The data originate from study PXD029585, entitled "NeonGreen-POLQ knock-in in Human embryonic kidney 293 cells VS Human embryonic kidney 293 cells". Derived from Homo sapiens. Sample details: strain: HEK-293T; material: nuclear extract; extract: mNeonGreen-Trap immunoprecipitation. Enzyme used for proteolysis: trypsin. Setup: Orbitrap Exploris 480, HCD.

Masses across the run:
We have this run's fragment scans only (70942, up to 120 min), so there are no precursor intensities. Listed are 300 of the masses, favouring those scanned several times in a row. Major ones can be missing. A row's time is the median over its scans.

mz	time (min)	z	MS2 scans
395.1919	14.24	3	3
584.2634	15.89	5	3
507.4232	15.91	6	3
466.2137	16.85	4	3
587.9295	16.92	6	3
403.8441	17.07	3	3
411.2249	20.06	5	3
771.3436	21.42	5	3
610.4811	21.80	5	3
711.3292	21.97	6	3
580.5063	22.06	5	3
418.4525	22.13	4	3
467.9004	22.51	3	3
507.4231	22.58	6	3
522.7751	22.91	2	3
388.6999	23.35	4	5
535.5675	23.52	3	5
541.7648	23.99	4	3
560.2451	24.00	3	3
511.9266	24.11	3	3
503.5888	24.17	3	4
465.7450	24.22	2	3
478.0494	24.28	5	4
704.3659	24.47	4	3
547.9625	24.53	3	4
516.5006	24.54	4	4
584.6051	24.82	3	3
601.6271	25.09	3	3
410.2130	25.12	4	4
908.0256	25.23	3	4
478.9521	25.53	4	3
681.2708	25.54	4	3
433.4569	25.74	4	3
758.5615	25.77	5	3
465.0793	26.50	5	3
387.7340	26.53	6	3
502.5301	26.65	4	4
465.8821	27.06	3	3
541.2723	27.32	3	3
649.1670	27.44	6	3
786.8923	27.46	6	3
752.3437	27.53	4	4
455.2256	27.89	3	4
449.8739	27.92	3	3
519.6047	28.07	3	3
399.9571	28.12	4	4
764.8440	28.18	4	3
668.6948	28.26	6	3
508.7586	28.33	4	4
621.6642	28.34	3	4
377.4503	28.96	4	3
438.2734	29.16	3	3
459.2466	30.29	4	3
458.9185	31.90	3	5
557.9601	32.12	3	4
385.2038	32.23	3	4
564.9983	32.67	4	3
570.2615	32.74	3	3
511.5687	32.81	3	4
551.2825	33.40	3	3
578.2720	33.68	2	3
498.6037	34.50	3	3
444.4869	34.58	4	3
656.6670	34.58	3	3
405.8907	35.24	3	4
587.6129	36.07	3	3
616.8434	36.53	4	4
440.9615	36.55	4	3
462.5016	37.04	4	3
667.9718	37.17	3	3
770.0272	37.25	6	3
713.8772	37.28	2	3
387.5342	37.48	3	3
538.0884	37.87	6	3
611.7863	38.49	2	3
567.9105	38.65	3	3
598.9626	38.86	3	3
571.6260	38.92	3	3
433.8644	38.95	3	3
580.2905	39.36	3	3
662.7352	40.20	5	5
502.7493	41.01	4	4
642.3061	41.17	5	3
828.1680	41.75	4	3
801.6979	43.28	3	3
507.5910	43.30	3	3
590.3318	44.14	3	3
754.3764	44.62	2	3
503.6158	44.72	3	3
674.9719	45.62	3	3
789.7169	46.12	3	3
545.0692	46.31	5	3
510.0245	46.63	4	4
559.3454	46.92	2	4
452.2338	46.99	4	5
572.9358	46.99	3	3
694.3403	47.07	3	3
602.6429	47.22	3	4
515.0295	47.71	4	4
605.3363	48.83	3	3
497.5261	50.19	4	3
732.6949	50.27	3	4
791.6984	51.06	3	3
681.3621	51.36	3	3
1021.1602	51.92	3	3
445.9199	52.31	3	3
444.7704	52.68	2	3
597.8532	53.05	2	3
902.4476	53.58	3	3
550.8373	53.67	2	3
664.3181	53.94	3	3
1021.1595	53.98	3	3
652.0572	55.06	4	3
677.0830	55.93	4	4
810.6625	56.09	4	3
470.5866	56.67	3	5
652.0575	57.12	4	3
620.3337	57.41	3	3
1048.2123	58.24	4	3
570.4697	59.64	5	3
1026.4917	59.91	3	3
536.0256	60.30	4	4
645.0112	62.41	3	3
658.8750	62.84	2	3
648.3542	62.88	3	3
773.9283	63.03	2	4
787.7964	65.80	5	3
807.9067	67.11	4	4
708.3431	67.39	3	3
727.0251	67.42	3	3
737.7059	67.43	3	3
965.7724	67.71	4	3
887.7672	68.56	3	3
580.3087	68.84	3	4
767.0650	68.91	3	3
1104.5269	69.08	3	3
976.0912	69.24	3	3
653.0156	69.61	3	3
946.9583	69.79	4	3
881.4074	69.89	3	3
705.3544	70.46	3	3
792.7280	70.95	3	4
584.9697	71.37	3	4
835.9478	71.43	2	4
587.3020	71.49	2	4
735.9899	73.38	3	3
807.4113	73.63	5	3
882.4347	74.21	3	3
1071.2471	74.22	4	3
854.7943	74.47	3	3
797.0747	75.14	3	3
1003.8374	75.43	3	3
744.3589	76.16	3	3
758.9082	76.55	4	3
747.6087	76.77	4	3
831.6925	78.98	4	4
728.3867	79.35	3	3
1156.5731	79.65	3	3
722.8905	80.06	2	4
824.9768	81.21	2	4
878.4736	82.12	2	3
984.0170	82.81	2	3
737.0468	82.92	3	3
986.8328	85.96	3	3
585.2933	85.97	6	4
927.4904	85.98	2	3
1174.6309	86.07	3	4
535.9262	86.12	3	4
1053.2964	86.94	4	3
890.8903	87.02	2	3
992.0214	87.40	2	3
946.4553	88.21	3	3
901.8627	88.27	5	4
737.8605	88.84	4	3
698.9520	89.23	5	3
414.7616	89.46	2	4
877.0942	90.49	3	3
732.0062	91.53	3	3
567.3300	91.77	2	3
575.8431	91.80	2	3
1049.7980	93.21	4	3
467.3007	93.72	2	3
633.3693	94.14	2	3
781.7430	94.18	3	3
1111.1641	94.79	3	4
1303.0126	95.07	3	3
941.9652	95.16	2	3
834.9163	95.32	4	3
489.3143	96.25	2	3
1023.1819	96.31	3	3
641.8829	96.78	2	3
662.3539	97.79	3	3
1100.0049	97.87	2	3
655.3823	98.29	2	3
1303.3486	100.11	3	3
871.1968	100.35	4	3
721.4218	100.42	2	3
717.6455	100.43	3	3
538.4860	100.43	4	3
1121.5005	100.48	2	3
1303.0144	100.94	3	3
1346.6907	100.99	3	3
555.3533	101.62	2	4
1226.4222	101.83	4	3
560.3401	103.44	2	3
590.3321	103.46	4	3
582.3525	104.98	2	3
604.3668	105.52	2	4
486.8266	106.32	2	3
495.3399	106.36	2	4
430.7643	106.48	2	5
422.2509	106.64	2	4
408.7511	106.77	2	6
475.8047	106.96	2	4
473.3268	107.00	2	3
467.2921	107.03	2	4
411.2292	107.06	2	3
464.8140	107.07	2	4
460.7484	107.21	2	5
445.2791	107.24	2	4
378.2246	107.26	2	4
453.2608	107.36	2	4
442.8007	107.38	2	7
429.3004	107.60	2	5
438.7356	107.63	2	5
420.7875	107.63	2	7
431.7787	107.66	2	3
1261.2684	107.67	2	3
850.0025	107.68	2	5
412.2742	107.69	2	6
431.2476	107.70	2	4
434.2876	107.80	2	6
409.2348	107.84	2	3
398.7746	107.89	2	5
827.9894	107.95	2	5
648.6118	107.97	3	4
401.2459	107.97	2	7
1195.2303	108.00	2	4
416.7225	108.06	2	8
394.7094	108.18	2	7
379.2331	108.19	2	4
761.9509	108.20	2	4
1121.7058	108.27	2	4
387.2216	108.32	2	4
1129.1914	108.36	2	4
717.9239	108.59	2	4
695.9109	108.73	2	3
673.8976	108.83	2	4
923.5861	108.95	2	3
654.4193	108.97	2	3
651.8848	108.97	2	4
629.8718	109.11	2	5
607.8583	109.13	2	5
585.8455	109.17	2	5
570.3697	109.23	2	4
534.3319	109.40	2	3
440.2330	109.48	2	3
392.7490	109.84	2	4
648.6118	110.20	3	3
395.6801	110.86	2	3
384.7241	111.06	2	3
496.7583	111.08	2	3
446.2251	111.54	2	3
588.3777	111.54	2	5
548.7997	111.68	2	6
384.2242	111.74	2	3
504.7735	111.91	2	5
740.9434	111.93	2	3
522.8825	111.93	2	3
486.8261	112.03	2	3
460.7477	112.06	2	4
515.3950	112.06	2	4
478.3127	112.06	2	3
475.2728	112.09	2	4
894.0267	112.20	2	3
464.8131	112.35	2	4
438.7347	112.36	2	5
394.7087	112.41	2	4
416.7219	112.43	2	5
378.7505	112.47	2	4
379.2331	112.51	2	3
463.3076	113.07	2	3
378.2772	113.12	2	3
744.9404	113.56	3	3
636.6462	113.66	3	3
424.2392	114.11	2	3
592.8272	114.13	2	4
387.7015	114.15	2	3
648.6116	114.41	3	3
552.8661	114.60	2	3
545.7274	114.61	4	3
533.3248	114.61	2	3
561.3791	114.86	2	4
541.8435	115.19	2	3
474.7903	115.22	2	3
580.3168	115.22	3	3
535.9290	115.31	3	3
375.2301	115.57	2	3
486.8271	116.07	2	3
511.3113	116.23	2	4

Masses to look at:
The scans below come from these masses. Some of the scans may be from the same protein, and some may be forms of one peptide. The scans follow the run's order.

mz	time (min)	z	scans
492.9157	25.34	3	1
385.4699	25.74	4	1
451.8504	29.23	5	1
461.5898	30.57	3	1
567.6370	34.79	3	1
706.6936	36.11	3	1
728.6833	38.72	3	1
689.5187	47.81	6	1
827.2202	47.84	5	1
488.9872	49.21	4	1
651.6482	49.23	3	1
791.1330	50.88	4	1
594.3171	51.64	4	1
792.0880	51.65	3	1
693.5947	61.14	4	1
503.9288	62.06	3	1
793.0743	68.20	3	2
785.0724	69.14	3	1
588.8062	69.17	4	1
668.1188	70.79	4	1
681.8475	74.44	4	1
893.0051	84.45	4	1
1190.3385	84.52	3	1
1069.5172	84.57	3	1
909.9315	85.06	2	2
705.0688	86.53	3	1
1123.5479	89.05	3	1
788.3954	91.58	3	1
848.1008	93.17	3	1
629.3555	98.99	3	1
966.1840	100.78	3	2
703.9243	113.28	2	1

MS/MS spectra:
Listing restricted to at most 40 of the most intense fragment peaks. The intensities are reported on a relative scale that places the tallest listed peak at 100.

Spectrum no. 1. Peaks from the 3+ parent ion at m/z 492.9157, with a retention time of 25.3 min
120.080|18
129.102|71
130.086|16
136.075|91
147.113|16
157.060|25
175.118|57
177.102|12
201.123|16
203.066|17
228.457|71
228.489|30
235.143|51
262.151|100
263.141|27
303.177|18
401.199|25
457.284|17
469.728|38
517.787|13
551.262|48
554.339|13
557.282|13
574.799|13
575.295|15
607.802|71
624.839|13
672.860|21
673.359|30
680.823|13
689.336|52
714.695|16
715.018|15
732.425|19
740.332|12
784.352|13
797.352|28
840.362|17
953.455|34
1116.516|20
Match: VYLYHGPNRDSR
Confidence: very high
Marked peaks: imm Y (136.08), y(1) (175.12), DS internal (203.07), a(2) (235.14), y(2) (262.15), b(2) (263.14), y(7)++ (401.20), y(8)++ (469.73), y(9)++ (551.26), y(10)++ (607.80), y(11)-NH3++ (680.82), y(11)++ (689.34)

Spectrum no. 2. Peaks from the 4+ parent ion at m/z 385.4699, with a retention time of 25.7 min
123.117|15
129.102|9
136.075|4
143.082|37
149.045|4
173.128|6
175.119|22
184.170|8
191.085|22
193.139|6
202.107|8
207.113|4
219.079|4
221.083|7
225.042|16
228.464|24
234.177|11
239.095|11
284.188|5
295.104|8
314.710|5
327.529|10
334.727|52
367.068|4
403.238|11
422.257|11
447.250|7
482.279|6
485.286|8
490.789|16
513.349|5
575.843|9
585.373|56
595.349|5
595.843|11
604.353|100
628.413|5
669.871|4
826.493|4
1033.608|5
Match: LSMGGLHSSRPLKR
Confidence: very high
Marked peaks: a(2) (173.13), y(1) (175.12), y(8)+++ (327.53), y(11)+++ (403.24), y(7)++ (422.26), y(8)-NH3++ (482.28), y(8)++ (490.79), y(4) (513.35), y(10)++ (575.84), y(11)-H2O++ (595.35), y(11)-NH3++ (595.84), y(11)++ (604.35), y(12)++ (669.87), y(7)-NH3 (826.49)

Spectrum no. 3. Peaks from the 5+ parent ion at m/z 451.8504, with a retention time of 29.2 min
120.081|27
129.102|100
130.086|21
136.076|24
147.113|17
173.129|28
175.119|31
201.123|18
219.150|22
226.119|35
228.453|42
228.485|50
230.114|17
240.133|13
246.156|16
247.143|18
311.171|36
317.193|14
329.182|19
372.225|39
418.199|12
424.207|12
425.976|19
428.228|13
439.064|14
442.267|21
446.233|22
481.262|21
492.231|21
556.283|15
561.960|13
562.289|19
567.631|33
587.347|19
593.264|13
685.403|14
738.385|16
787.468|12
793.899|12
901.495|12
Match: VTQLLPQNVHSHNSISKPQK
Confidence: very high
Marked peaks: y(1)-H2O (129.10), y(1)-NH3 (130.09), y(1) (147.11), a(2) (173.13), b(2) (201.12), b(3)-H2O (311.17), b(3) (329.18), y(3) (372.23), b(4) (442.27), y(15)+++ (567.63), y(5) (587.35), y(13)++ (738.39), y(7) (787.47), y(14)-NH3++ (793.90)

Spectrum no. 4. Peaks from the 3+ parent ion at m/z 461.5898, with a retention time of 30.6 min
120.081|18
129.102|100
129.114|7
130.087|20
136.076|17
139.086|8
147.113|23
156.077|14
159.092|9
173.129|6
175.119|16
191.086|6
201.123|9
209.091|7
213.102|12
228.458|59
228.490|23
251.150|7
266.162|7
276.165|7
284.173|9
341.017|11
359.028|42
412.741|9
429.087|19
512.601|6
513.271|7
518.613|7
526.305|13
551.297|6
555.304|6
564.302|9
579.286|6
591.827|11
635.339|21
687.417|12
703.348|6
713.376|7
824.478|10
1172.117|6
Relative to scan 2, the neutral mass is about 156.10 Da lighter. Moved by the same mass, divided by the ion's charge: that scan's y(8)++ to 412.74 (y(7)++ here), y(11)++ to 526.31 (y(10)++ here), y(12)++ to 591.83 (y(11)++ here).
Match: LSMGGLHSSRPLK
Confidence: very high
Marked peaks: y(1)-H2O (129.10), imm R (129.11), y(1)-NH3 (130.09), y(1) (147.11), a(2) (173.13), b(2) (201.12), y(7)++ (412.74), y(10)++ (526.31), y(11)++ (591.83), y(12)++ (635.34), y(6) (687.42), y(7) (824.48)

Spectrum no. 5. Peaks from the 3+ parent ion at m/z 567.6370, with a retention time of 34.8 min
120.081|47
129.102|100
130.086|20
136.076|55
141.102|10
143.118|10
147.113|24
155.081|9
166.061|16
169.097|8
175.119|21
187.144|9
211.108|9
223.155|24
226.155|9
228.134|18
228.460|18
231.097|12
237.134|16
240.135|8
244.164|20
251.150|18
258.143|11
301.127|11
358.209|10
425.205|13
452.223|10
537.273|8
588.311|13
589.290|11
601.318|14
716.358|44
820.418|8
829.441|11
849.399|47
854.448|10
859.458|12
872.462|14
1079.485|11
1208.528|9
Match: KHGLTYATIDGSVNPK
Confidence: high
Marked peaks: y(1)-H2O (129.10), y(1)-NH3 (130.09), imm Y (136.08), y(1) (147.11), y(2)-H2O (226.16), y(2) (244.16), y(3) (358.21), y(7) (716.36), y(8) (829.44), b(8)-H2O (854.45), b(8) (872.46)
Probably mixed in: VQYTETEPYHNYR [z=3] - y(1) (175.12), b(2) (228.13), y(3) (452.22), y(6) (849.40), y(8) (1079.49), y(9) (1208.53)

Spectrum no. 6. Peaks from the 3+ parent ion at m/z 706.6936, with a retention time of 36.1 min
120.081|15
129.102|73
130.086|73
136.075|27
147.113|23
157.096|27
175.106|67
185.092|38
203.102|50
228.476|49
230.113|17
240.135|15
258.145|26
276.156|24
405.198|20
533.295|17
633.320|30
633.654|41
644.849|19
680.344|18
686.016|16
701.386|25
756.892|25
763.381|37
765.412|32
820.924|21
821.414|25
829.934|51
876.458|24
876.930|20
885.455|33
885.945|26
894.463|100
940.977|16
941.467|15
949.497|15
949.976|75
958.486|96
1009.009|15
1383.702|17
Match: TTQEEQLRQQITEKEEK
Confidence: very high
Marked peaks: y(1)-H2O (129.10), y(1)-NH3 (130.09), y(1) (147.11), a(2) (175.11), b(2)-H2O (185.09), b(2) (203.10), TQ internal (230.11), y(2)-H2O (258.15), y(2) (276.16), y(3) (405.20), y(4) (533.30), y(10)++ (644.85), y(11)++ (701.39), y(12)-NH3++ (756.89), y(6) (763.38), y(12)++ (765.41), y(13)-H2O++ (820.92), y(13)-NH3++ (821.41), y(13)++ (829.93), y(7) (876.46), y(14)-H2O++ (885.46), y(14)-NH3++ (885.95), y(14)++ (894.46), y(15)-H2O++ (949.50), y(15)-NH3++ (949.98), y(15)++ (958.49), y(16)++ (1009.01)

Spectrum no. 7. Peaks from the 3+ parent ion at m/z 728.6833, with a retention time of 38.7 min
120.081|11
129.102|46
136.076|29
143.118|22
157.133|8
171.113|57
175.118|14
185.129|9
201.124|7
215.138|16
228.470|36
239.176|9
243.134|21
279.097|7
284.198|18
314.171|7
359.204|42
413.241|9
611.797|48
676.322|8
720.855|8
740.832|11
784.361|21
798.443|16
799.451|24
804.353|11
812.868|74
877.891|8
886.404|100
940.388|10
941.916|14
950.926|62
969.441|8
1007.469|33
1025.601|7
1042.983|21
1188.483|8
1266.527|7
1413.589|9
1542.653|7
Match: VALEFGSEEPRHSEAADSPR
Confidence: very high
Marked peaks: imm F (120.08), a(2) (143.12), AL-CO internal (157.13), b(2) (171.11), y(1) (175.12), AL internal (185.13), LE-CO internal (215.14), LE internal (243.13), b(3) (284.20), ALE internal (314.17), y(3) (359.20), b(4) (413.24), y(11)++ (611.80), y(12)++ (676.32), y(13)++ (740.83), y(14)++ (784.36), y(15)-NH3++ (804.35), y(15)++ (812.87), y(16)-NH3++ (877.89), y(16)++ (886.40), y(17)-H2O++ (941.92), y(17)++ (950.93), y(9) (969.44), y(18)++ (1007.47), y(19)++ (1042.98)

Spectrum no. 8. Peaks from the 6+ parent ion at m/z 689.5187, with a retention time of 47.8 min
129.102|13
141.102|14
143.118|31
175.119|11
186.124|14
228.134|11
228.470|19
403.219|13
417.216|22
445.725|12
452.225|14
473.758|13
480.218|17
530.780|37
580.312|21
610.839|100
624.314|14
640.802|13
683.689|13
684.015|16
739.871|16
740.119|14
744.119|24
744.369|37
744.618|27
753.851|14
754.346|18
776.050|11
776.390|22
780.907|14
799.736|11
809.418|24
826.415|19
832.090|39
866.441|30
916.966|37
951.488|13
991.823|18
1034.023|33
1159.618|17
Match: GLSHSLTHLNVPSTGHPATSAPHTNGPQDLRPSTSGVTFR
Confidence: high
Marked peaks: a(2) (143.12), y(1) (175.12), LN internal (228.13), b(8)++ (417.22), b(9)++ (473.76), PSTGH internal (480.22), b(10)++ (530.78), b(11)++ (580.31), y(11)++ (610.84), y(22)+++ (776.05), y(22)+++ iso1 (776.39), y(14)++ (780.91), y(23)+++ (799.74), y(15)++ (809.42), y(24)+++ (832.09), y(16)++ (866.44), y(17)++ (916.97), y(9) (951.49), y(29)+++ (991.82), y(19)++ (1034.02), b(11) (1159.62)

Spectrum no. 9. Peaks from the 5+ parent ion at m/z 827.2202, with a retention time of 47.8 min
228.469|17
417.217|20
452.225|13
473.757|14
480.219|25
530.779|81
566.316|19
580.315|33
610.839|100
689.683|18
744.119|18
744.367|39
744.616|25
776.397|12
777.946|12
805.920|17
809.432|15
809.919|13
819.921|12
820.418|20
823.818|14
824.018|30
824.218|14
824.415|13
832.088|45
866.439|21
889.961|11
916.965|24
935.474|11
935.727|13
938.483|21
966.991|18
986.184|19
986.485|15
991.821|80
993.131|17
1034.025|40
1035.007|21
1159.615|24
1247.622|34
Same neutral mass as scan 8, at another charge and at about the same time. The peaks in common include that scan's b(11), b(11)++, y(11)++, y(16)++, y(17)++, y(19)++, y(24)+++ and y(29)+++.
Match: GLSHSLTHLNVPSTGHPATSAPHTNGPQDLRPSTSGVTFR
Confidence: high
Marked peaks: b(8)++ (417.22), b(9)++ (473.76), PSTGH internal (480.22), b(10)++ (530.78), b(11)++ (580.32), y(11)++ (610.84), y(19)+++ (689.68), b(16)++ (819.92), b(16)++ iso1 (820.42), precursor-NH3^5 (823.82), precursor-NH3^5 iso1 (824.02), precursor-NH3^5 iso2 (824.22), precursor-NH3^5 iso3 (824.42), y(24)+++ (832.09), y(16)++ (866.44), y(17)++ (916.97), y(29)+++ (991.82), y(19)++ (1034.03), b(11) (1159.62), y(24)++ (1247.62)

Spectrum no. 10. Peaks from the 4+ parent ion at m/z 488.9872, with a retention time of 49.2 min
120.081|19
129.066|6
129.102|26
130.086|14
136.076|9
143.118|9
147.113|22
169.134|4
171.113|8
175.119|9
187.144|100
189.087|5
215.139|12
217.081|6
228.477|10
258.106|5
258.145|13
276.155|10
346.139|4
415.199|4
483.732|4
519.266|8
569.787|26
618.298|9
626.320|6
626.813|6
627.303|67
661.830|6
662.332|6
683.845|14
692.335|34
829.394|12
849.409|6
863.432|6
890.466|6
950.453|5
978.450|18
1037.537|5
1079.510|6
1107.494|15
Match: LGAEEMALATHHPSAFDR
Confidence: high
Marked peaks: imm F (120.08), a(2) (143.12), b(2) (171.11), y(1) (175.12), y(7)++ (415.20), y(8)++ (483.73), y(11)++ (626.32), y(12)++ (661.83), y(12)++ iso1 (662.33), y(6) (692.34), y(7) (829.39)

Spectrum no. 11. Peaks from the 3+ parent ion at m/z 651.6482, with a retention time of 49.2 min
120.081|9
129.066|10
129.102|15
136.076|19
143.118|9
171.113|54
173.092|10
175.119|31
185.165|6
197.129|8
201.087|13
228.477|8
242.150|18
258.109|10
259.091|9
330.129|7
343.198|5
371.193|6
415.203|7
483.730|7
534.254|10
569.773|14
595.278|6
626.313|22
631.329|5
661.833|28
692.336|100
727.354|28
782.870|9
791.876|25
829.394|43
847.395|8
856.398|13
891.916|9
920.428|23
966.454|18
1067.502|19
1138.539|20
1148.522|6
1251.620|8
The same neutral mass as scan 10, at another charge and at about the same time. Recurring here: that scan's b(2), y(1), y(6), y(7), y(7)++, y(8)++, y(11)++ and y(12)++.
Match: LGAEEMALATHHPSAFDR
Confidence: very high
Marked peaks: imm F (120.08), GA internal (129.07), a(2) (143.12), b(2) (171.11), AT internal (173.09), y(1) (175.12), AE internal (201.09), b(3) (242.15), GAE internal (258.11), EE internal (259.09), AEE internal (330.13), a(4) (343.20), b(4) (371.19), y(7)++ (415.20), y(8)++ (483.73), y(9)++ (534.25), y(10)++ (569.77), y(5) (595.28), y(11)++ (626.31), y(12)++ (661.83), y(6) (692.34), y(13)++ (727.35), y(14)-H2O++ (782.87), y(14)++ (791.88), y(7) (829.39), y(15)-H2O++ (847.40), y(15)++ (856.40), y(16)++ (891.92), y(17)++ (920.43), y(8) (966.45), y(9) (1067.50), y(10) (1138.54), y(11) (1251.62)

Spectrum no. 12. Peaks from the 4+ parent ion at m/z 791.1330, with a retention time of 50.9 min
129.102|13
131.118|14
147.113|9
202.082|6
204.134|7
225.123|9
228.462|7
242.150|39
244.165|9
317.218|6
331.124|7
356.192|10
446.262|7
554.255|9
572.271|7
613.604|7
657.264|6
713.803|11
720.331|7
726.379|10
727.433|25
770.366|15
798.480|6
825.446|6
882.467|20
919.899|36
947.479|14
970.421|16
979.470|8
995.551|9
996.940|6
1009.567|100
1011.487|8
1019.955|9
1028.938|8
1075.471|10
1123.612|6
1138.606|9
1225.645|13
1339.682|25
Match: KASNPVEVGIQVTP[+15.9949]EDDDCLSTSSRGICPK
Confidence: very low
Marked peaks: y(1)-H2O (129.10), y(1) (147.11), y(2) (244.17), y(17)+++ (613.60), b(7) (726.38), b(8) (825.45), b(9) (882.47), y(17)++ (919.90), y(18)++ (970.42), b(10) (995.55), y(19)++ (1019.96), y(20)-NH3++ (1075.47), b(11) (1123.61)

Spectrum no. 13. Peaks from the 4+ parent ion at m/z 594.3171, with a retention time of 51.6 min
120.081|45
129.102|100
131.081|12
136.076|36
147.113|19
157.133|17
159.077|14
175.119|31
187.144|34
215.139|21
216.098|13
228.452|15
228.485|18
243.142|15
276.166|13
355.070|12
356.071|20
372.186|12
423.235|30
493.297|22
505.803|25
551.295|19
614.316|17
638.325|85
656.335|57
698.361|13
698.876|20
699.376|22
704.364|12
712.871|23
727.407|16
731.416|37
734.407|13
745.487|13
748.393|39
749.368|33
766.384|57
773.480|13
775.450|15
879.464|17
Match: NKELEIAQDRNIAIQSQFTR
Confidence: very high
Marked peaks: imm F (120.08), y(1) (175.12), QS internal (216.10), b(2) (243.14), y(2) (276.17), b(3) (372.19), y(3) (423.24), y(4) (551.30), b(5) (614.32), y(5) (638.33), b(11)++ (656.34), b(12)-NH3++ (704.36), b(12)++ (712.87), b(6) (727.41), b(13)++ (748.39), y(6)-NH3 (749.37), y(6) (766.38), y(7) (879.46)

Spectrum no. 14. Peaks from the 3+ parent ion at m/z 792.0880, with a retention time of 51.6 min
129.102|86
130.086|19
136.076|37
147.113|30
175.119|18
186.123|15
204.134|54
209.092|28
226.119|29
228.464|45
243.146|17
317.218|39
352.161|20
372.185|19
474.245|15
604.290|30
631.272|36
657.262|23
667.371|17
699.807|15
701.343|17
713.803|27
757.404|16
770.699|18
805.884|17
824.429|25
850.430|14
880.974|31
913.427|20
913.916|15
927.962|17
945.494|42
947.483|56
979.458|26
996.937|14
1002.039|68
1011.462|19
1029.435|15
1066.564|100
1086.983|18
Same neutral mass as scan 13, in a different charge state and at about the same time. Recurring here: that scan's b(2), b(3) and y(1).
Match: NKELEIAQDRNIAIQSQFTR
Confidence: high
Marked peaks: y(1) (175.12), b(2)-NH3 (226.12), b(2) (243.15), b(3) (372.19), y(11)++ (667.37), y(14)++ (824.43), y(15)++ (880.97), y(16)++ (945.49), y(17)++ (1002.04), y(18)++ (1066.56)

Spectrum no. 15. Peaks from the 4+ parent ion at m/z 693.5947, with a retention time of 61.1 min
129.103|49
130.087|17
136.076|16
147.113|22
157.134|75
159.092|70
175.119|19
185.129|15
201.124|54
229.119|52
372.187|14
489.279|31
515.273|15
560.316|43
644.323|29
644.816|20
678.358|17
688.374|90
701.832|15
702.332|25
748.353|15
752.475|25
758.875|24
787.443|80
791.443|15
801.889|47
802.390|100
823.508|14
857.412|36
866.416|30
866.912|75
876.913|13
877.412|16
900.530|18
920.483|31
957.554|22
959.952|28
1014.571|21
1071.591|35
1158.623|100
Match: AIQDHLLEVEQSKDQMEKEMLEK
Confidence: high
Marked peaks: y(1)-H2O (129.10), y(1)-NH3 (130.09), y(1) (147.11), a(2) (157.13), b(2) (185.13), b(6) (678.36), b(7) (791.44), y(14)++ (876.91), y(14)++ iso1 (877.41), b(8) (920.48)

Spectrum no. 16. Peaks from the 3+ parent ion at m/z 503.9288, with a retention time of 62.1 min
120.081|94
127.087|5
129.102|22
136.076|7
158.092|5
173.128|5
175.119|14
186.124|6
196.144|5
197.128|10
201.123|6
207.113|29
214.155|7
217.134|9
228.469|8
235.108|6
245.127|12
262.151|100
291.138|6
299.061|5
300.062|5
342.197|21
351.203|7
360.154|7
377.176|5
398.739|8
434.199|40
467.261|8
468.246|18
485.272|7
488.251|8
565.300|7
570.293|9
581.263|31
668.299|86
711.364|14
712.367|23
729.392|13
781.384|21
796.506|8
Match: QLKDPFLSFGDSR
Confidence: very high
Marked peaks: imm F (120.08), y(1)-NH3 (158.09), LS-CO internal (173.13), y(1) (175.12), LS internal (201.12), SF-CO internal (207.11), a(2) (214.16), SF internal (235.11), y(2)-NH3 (245.13), y(2) (262.15), y(5)++ (291.14), y(3)-NH3 (360.15), y(3) (377.18), y(4) (434.20), b(4)-H2O (467.26), b(4)-NH3 (468.25), b(4) (485.27), KDPF internal (488.25), b(5)-NH3 (565.30), y(5) (581.26), y(6) (668.30), b(6)-NH3 (712.37), b(6) (729.39), y(7) (781.38)

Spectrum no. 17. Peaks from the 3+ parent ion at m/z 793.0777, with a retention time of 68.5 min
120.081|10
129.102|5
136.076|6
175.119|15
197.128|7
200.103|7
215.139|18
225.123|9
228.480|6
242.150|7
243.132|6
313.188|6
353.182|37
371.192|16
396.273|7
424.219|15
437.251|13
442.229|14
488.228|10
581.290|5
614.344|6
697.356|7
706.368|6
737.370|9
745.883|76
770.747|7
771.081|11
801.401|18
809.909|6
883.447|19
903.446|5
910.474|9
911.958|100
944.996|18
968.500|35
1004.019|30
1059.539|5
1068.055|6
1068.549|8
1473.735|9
Match: ELQALGFQPGPITDTTRDVYR
Confidence: very high
Marked peaks: imm F (120.08), imm Y (136.08), y(1) (175.12), QA internal (200.10), a(2) (215.14), b(2)-H2O (225.12), LQ internal (242.15), b(2) (243.13), LQA internal (313.19), b(3)-H2O (353.18), b(3) (371.19), b(4)-H2O (424.22), y(3) (437.25), b(4) (442.23), PGPITD internal (581.29), y(12)++ (697.36), y(13)-NH3++ (737.37), y(13)++ (745.88), y(14)-NH3++ (801.40), y(14)++ (809.91), y(15)++ (883.45), y(16)-NH3++ (903.45), y(7) (910.47), y(16)++ (911.96), y(17)++ (968.50), y(18)++ (1004.02), y(19)-NH3++ (1059.54), y(19)++ (1068.06), y(19)++ iso1 (1068.55), y(13)-NH3 (1473.74)

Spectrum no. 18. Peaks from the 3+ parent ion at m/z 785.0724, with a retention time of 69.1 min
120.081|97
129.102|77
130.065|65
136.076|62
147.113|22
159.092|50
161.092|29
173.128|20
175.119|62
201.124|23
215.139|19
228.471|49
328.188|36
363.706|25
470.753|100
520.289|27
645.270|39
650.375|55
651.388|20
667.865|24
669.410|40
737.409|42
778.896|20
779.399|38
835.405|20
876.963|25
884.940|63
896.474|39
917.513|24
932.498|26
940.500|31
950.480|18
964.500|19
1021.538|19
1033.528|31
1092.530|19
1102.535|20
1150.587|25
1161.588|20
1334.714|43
Match: QPFTSAWFLLQHAQNTHGLR with an M+1 precursor
Confidence: low
Marked peaks: imm F (120.08), imm W (159.09), y(1) (175.12), y(8) (896.47), y(9) (1033.53), y(10) (1161.59)

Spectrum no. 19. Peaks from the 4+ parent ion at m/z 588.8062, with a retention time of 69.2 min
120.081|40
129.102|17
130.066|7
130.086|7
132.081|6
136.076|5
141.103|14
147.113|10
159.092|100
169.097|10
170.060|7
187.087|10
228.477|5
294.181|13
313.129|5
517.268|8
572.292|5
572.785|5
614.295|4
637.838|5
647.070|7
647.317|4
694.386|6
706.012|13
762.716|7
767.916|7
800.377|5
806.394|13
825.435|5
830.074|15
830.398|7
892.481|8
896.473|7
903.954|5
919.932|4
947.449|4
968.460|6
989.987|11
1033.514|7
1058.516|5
Match: QPFTSAWFLLQHAQNTHGLR
Confidence: high
Marked peaks: imm F (120.08), imm W (159.09), y(9)++ (517.27), y(10)-H2O++ (572.29), y(10)-NH3++ (572.79), b(6)-H2O (614.30), y(11)++ (637.84), y(12)++ (694.39), y(13)++ (767.92), b(7)-H2O (800.38), y(7) (825.44), y(8) (896.47), b(8)-H2O (947.45), y(9) (1033.51)

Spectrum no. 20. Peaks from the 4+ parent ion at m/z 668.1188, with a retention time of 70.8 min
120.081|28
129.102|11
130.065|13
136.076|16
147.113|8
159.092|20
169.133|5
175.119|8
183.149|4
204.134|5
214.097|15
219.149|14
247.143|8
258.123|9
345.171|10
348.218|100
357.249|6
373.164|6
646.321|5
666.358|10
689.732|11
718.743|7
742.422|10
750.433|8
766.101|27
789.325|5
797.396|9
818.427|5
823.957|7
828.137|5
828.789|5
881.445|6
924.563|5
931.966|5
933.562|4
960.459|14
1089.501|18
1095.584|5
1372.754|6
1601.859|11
Match: WWAASPAPARLPSSLLGPDPRPGLR with an M+1 precursor
Confidence: high
Marked peaks: imm W (159.09), y(1) (175.12), WA internal (258.12), a(2) (345.17), y(6)++ (348.22), b(2) (373.16), y(20)+++ (689.73), y(21)+++ (718.74), y(22)+++ (742.42), y(23)+++ (766.10)

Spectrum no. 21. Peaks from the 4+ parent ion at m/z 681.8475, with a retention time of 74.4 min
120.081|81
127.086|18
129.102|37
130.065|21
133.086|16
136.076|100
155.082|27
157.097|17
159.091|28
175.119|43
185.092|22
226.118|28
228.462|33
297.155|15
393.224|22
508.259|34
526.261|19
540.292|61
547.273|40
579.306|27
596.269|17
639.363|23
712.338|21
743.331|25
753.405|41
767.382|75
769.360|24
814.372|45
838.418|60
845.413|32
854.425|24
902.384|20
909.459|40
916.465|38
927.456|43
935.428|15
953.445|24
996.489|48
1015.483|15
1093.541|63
Match: FQLHHLKLSEDEETVYNVFFAR with an M+2 precursor
Confidence: high
Marked peaks: imm F (120.08), imm Y (136.08), y(1) (175.12), y(3) (393.22), NVFF internal (508.26), y(4) (540.29), y(5) (639.36), y(6) (753.41), b(14)-H2O++ (845.41), b(14)++ (854.43), y(7) (916.47)

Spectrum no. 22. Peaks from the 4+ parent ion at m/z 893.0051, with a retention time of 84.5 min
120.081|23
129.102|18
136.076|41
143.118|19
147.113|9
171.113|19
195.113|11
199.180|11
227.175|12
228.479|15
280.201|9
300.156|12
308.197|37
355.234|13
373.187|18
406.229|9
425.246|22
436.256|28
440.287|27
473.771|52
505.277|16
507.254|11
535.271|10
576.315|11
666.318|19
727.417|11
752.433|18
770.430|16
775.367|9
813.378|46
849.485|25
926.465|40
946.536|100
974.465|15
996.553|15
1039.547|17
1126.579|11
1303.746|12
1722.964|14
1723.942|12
Match: LLQPFQPGSKPPFLATPPLPPLQSAPPPSQPPVK
Confidence: high
Marked peaks: imm F (120.08), y(1)-H2O (129.10), y(1) (147.11), PP internal (195.11), a(2) (199.18), b(2) (227.18), PPL internal (308.20), b(3) (355.23), QPF internal (373.19), y(8)++ (425.25), PPLQ internal (436.26), y(4) (440.29), y(9)++ (473.77), PPPSQ internal (507.25), b(6) (727.42), y(7) (752.43), y(15)++ (770.43), y(8) (849.49), y(9) (946.54), b(16) (1722.96)
Probably mixed in: AVEFQEAQAYADDNSLLFMETSAK [z=3] - b(2) (171.11), b(3) (300.16), y(4) (406.23), y(5) (535.27), y(6) (666.32), b(7) (775.37), y(7) (813.38), y(8) (926.47), b(9) (974.47), y(9) (1039.55), y(10) (1126.58)

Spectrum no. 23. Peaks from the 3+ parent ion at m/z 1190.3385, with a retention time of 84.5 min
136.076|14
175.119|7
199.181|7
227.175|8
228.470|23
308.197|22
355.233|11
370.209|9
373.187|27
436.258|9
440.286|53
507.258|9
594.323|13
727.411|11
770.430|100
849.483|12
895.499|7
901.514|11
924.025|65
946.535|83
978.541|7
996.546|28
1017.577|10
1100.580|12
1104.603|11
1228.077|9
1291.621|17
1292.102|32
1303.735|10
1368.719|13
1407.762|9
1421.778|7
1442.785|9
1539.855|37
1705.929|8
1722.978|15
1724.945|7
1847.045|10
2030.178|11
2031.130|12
The same neutral mass as scan 22, in a different charge state and at about the same time. The peaks in common include that scan's b(2), b(3), b(6), y(4), y(8), y(9) and y(15)++.
Match: LLQPFQPGSKPPFLATPPLPPLQSAPPPSQPPVK
Confidence: high
Marked peaks: a(2) (199.18), b(2) (227.18), PPL internal (308.20), b(3) (355.23), PGSK internal (370.21), QPF internal (373.19), PPLQ internal (436.26), y(4) (440.29), PPPSQ internal (507.26), PPLQSA internal (594.32), b(6) (727.41), y(15)++ (770.43), y(8) (849.48), y(18)++ (924.03), y(9) (946.54), y(10) (1017.58), y(11) (1104.60), b(25)-NH3++ (1303.74), y(14) (1442.79), y(15) (1539.86), b(16)-NH3 (1705.93), y(18) (1847.05)

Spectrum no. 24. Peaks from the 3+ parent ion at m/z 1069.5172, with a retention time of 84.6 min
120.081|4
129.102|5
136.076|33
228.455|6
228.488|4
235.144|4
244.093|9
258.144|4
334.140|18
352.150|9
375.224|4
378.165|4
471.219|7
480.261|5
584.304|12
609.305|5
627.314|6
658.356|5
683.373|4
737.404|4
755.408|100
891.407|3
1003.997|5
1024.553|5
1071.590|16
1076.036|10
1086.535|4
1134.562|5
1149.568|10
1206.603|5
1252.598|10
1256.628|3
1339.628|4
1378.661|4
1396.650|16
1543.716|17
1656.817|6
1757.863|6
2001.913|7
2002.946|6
Match: TSYVDETLFGSPAGTRPTPPDFDPPWVEK
Confidence: high
Marked peaks: imm F (120.08), y(1)-H2O (129.10), imm Y (136.08), y(2)-H2O (258.14), b(3)-H2O (334.14), b(3) (352.15), y(3) (375.22), YVD internal (378.17), PPWV internal (480.26), PPWVE internal (609.31), y(5) (658.36), y(6)-H2O (737.40), y(6) (755.41), b(8)-H2O (891.41), y(18)++ (1004.00), y(20)++ (1076.04), y(21)++ (1149.57), y(23)++ (1256.63), y(25)++ (1378.66)

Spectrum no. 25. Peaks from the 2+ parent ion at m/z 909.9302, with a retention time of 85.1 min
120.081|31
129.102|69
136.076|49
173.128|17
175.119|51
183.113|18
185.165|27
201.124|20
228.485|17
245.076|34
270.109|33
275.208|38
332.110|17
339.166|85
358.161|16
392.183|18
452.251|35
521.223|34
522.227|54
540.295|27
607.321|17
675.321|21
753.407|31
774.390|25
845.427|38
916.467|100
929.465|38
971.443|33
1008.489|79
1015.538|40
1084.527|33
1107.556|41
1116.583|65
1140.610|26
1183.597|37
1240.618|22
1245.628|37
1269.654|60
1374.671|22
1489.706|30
Match: LSEDEETVYNVFFAR
Confidence: very high
Marked peaks: imm F (120.08), imm Y (136.08), a(2) (173.13), y(1) (175.12), b(2)-H2O (183.11), b(2) (201.12), SED internal (332.11), y(4) (540.30), y(6) (753.41), y(7) (916.47), y(8) (1015.54), y(9) (1116.58), y(10) (1245.63), y(11) (1374.67), y(12) (1489.71)

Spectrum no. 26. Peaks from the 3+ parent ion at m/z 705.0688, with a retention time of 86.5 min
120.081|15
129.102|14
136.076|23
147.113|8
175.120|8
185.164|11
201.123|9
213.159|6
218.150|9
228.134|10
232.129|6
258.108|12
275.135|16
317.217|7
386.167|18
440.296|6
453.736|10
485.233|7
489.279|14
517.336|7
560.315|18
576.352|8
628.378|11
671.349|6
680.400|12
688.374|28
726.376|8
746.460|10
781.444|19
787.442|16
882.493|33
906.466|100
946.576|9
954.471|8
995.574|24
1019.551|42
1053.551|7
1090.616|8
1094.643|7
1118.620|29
Match: ARVLSTYDIVITTYSLVAK
Confidence: very high
Marked peaks: y(1)-H2O (129.10), imm Y (136.08), y(1) (147.11), VL-CO internal (185.16), y(2)-NH3 (201.12), VL internal (213.16), y(2) (218.15), y(3) (317.22), b(4) (440.30), b(8)++ (453.74), y(5) (517.34), b(6) (628.38), y(6) (680.40), y(7) (781.44), y(8) (882.49), b(8) (906.47), y(9) (995.57), b(9) (1019.55), y(10) (1094.64), b(10) (1118.62)

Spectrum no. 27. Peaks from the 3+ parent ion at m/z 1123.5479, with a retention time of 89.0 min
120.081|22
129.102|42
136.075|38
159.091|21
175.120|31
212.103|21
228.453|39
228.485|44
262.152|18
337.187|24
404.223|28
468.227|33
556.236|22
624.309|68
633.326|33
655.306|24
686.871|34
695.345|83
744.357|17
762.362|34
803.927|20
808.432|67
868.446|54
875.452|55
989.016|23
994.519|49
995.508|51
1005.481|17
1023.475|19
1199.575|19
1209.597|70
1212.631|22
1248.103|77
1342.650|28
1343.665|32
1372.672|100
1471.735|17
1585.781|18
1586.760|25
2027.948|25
Match: LEKEFDLPPAAMPNTENVYSQWLAGYAASR
Confidence: high
Marked peaks: imm F (120.08), imm Y (136.08), imm W (159.09), y(1) (175.12), PN internal (212.10), y(2) (262.15), PPAA internal (337.19), y(4) (404.22), PPAAM internal (468.23), PNTEN internal (556.24), y(6) (624.31), PNTENV internal (655.31), y(7) (695.35), b(6)-H2O (744.36), b(6) (762.36), y(8) (808.43), b(7) (875.45), y(9) (994.52), y(18)-NH3++ (1005.48), y(11) (1209.60), b(12) (1342.65), y(12) (1372.67), y(13) (1471.74), y(14) (1585.78)

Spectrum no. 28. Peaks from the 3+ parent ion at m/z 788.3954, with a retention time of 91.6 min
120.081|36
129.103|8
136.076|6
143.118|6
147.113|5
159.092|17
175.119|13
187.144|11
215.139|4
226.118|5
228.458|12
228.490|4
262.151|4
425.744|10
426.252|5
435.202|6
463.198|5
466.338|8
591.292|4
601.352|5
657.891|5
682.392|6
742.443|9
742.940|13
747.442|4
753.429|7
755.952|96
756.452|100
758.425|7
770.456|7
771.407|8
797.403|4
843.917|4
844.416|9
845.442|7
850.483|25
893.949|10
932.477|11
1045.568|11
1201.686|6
Match: GLWSAFHVENGDSLPAGFAFLK
Confidence: low
Marked peaks: imm F (120.08), y(1)-H2O (129.10), a(2) (143.12), y(1) (147.11), imm W (159.09), PAG internal (226.12), y(8)++ (425.74), PAGFAF internal (591.29), y(6) (682.39), y(7) (753.43), y(8) (850.48)

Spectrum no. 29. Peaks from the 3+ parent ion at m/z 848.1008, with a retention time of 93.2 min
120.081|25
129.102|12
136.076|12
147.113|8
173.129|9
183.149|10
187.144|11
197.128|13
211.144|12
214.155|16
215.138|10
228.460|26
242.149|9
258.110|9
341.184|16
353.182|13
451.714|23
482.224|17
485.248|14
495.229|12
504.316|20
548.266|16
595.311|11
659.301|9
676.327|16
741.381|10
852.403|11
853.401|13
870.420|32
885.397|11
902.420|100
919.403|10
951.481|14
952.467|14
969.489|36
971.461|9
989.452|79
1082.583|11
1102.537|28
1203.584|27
Match: QIQELEEVLSGLTLSPEQGTNEK
Confidence: very high
Marked peaks: y(1)-H2O (129.10), y(1) (147.11), LT-CO internal (187.14), LT-H2O internal (197.13), a(2) (214.16), LT internal (215.14), b(2) (242.15), QE internal (258.11), b(3)-NH3 (353.18), y(8)++ (451.71), b(4)-NH3 (482.22), y(9)++ (495.23), y(5) (548.27), b(5)-NH3 (595.31), y(6)-NH3 (659.30), y(6) (676.33), b(6) (741.38), b(7)-H2O (852.40), b(7)-NH3 (853.40), b(7) (870.42), y(8)-NH3 (885.40), y(8) (902.42), b(8)-H2O (951.48), b(8)-NH3 (952.47), b(8) (969.49), y(9) (989.45), y(10) (1102.54), y(11) (1203.58)

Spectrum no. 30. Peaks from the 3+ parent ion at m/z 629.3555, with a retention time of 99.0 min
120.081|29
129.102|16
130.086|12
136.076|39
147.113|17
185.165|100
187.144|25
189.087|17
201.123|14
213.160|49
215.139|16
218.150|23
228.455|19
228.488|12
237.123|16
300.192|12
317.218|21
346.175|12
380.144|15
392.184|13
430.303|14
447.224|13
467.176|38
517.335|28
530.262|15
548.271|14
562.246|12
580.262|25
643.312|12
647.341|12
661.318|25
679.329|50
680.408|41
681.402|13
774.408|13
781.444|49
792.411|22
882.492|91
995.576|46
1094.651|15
Relative to scan 26, this peptide measures about 227.14 Da lighter. The peaks in common include that scan's y(1), y(2), y(3), y(5), y(7), y(8), y(9) and y(10). Shifted by that mass: scan 26's b(4) to 213.16 (b(2) here), b(8) to 679.33 (b(6) here), b(9) to 792.41 (b(7) here).
Match: VLSTYDIVITTYSLVAK
Confidence: very high
Marked peaks: y(1)-H2O (129.10), y(1)-NH3 (130.09), imm Y (136.08), y(1) (147.11), a(2) (185.17), IT-CO internal (187.14), ST internal (189.09), y(2)-NH3 (201.12), b(2) (213.16), IT internal (215.14), y(2) (218.15), b(3) (300.19), y(3) (317.22), TYD internal (380.14), YDI internal (392.18), y(4) (430.30), STYD internal (467.18), y(5) (517.34), b(6)-H2O (661.32), b(6) (679.33), b(7)-H2O (774.41), y(7) (781.44), b(7) (792.41), y(8) (882.49), y(9) (995.58), y(10) (1094.65)

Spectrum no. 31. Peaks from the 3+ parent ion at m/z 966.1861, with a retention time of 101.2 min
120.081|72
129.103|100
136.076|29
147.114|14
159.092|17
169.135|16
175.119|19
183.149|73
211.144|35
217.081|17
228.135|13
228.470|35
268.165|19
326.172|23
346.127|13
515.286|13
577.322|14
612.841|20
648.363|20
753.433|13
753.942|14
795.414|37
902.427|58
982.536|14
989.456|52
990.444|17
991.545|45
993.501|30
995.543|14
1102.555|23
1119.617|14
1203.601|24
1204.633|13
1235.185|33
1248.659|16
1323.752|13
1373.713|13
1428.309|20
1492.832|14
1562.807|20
Relative to scan 29, this peptide measures about 354.26 Da heavier. The peaks in common include that scan's y(1), y(8), y(9), y(10) and y(11). Shifted by that mass: that scan's b(8) to 1323.75 (b(11) here).
Match: LIKQIQELEEVLSGLTLSPEQGTNEK
Confidence: high
Marked peaks: y(1)-H2O (129.10), y(1) (147.11), b(3)-H2O++ (169.14), b(10)++ (612.84), b(13)-H2O++ (753.43), b(13)-NH3++ (753.94), y(8) (902.43), y(9) (989.46), y(10) (1102.56), y(11) (1203.60), b(11) (1323.75), y(13) (1373.71)

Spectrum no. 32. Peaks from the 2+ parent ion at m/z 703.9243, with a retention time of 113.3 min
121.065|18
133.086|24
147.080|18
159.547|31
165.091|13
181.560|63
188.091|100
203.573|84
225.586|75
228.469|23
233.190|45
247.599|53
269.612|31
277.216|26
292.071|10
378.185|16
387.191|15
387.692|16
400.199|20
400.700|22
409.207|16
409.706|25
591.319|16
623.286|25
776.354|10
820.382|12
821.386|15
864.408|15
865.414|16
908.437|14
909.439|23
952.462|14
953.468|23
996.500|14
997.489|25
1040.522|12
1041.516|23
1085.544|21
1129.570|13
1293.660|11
Match: unknown

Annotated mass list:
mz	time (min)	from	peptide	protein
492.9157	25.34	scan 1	VYLYHGPNRDSR	TTF2
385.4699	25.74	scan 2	LSMGGLHSSRPLKR	RITA1
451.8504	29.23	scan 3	VTQLLPQNVHSHNSISKPQK	TTF2
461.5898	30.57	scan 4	LSMGGLHSSRPLK	RITA1
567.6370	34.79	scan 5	KHGLTYATIDGSVNPK	TTF2
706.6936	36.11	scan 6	TTQEEQLRQQITEKEEK	TPR
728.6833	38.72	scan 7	VALEFGSEEPRHSEAADSPR	TTF2
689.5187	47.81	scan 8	GLSHSLTHLNVPSTGHPATSAPHTNGPQDLRPSTSGVTFR	RITA1
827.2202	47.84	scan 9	GLSHSLTHLNVPSTGHPATSAPHTNGPQDLRPSTSGVTFR	RITA1
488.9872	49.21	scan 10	LGAEEMALATHHPSAFDR	BCL11A
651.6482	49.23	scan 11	LGAEEMALATHHPSAFDR	BCL11A
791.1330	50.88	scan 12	KASNPVEVGIQVTP[+15.9949]EDDDCLSTSSRGICPK (only a guess)	BCL11A, if the peptide is right
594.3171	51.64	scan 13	NKELEIAQDRNIAIQSQFTR	TPR
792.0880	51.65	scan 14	NKELEIAQDRNIAIQSQFTR	TPR
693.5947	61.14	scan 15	AIQDHLLEVEQSKDQMEKEMLEK	TPR
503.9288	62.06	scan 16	QLKDPFLSFGDSR	BCL11A
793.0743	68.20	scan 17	ELQALGFQPGPITDTTRDVYR	LEMD2
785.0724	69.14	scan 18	QPFTSAWFLLQHAQNTHGLR with an M+1 precursor (uncertain)	BCL11A, if the peptide is right
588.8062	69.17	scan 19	QPFTSAWFLLQHAQNTHGLR	BCL11A
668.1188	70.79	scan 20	WWAASPAPARLPSSLLGPDPRPGLR with an M+1 precursor	LEMD2
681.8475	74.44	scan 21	FQLHHLKLSEDEETVYNVFFAR with an M+2 precursor	TTF2
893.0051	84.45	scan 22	LLQPFQPGSKPPFLATPPLPPLQSAPPPSQPPVK	BCL11A
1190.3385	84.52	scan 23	LLQPFQPGSKPPFLATPPLPPLQSAPPPSQPPVK	BCL11A
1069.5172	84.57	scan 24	TSYVDETLFGSPAGTRPTPPDFDPPWVEK	RITA1
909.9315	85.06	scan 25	LSEDEETVYNVFFAR	TTF2
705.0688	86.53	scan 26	ARVLSTYDIVITTYSLVAK	TTF2
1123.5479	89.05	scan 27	LEKEFDLPPAAMPNTENVYSQWLAGYAASR	BCL11A
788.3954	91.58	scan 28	GLWSAFHVENGDSLPAGFAFLK (uncertain)	ZFHX4, if the peptide is right
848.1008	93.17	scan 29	QIQELEEVLSGLTLSPEQGTNEK	TTF2
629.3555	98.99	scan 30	VLSTYDIVITTYSLVAK	TTF2
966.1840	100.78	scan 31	LIKQIQELEEVLSGLTLSPEQGTNEK	TTF2
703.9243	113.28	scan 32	unlabelled	-

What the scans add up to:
- Scans 1, 3, 5, 7, 21, 25, 26, 29, 30 and 31: 10 peptides of Transcription termination factor 2 (TTF2, Q9UNY4). These scans cover residues 258-277, 443-468, 671-701, 840-861, 891-910 and 1031-1046 of its 1162 residues.
- Scans 2, 4, 8, 9 and 24: 4 peptides of RBPJ-interacting and tubulin-associated protein 1 (RITA1, Q96K30). These scans cover residues 31-59 and 183-236 of its 269 residues.
- Scans 6, 13, 14 and 15: 3 peptides of Nucleoprotein TPR (TPR, P12270). These scans cover residues 96-115, 323-345 and 1536-1552 of its 2363 residues.
- Scans 10, 11, 16, 19, 22, 23 and 27: 5 peptides of BCL11 transcription factor A (BCL11A, Q9H165). These scans cover residues 177-196, 282-299, 342-375 and 638-680 of its 835 residues. Scans 12 and 18 may belong here too.
- Scans 17 and 20: 2 peptides of LEM domain-containing protein 2 (LEMD2, Q8NC56). These scans cover residues 12-32 and 162-186 of its 503 residues.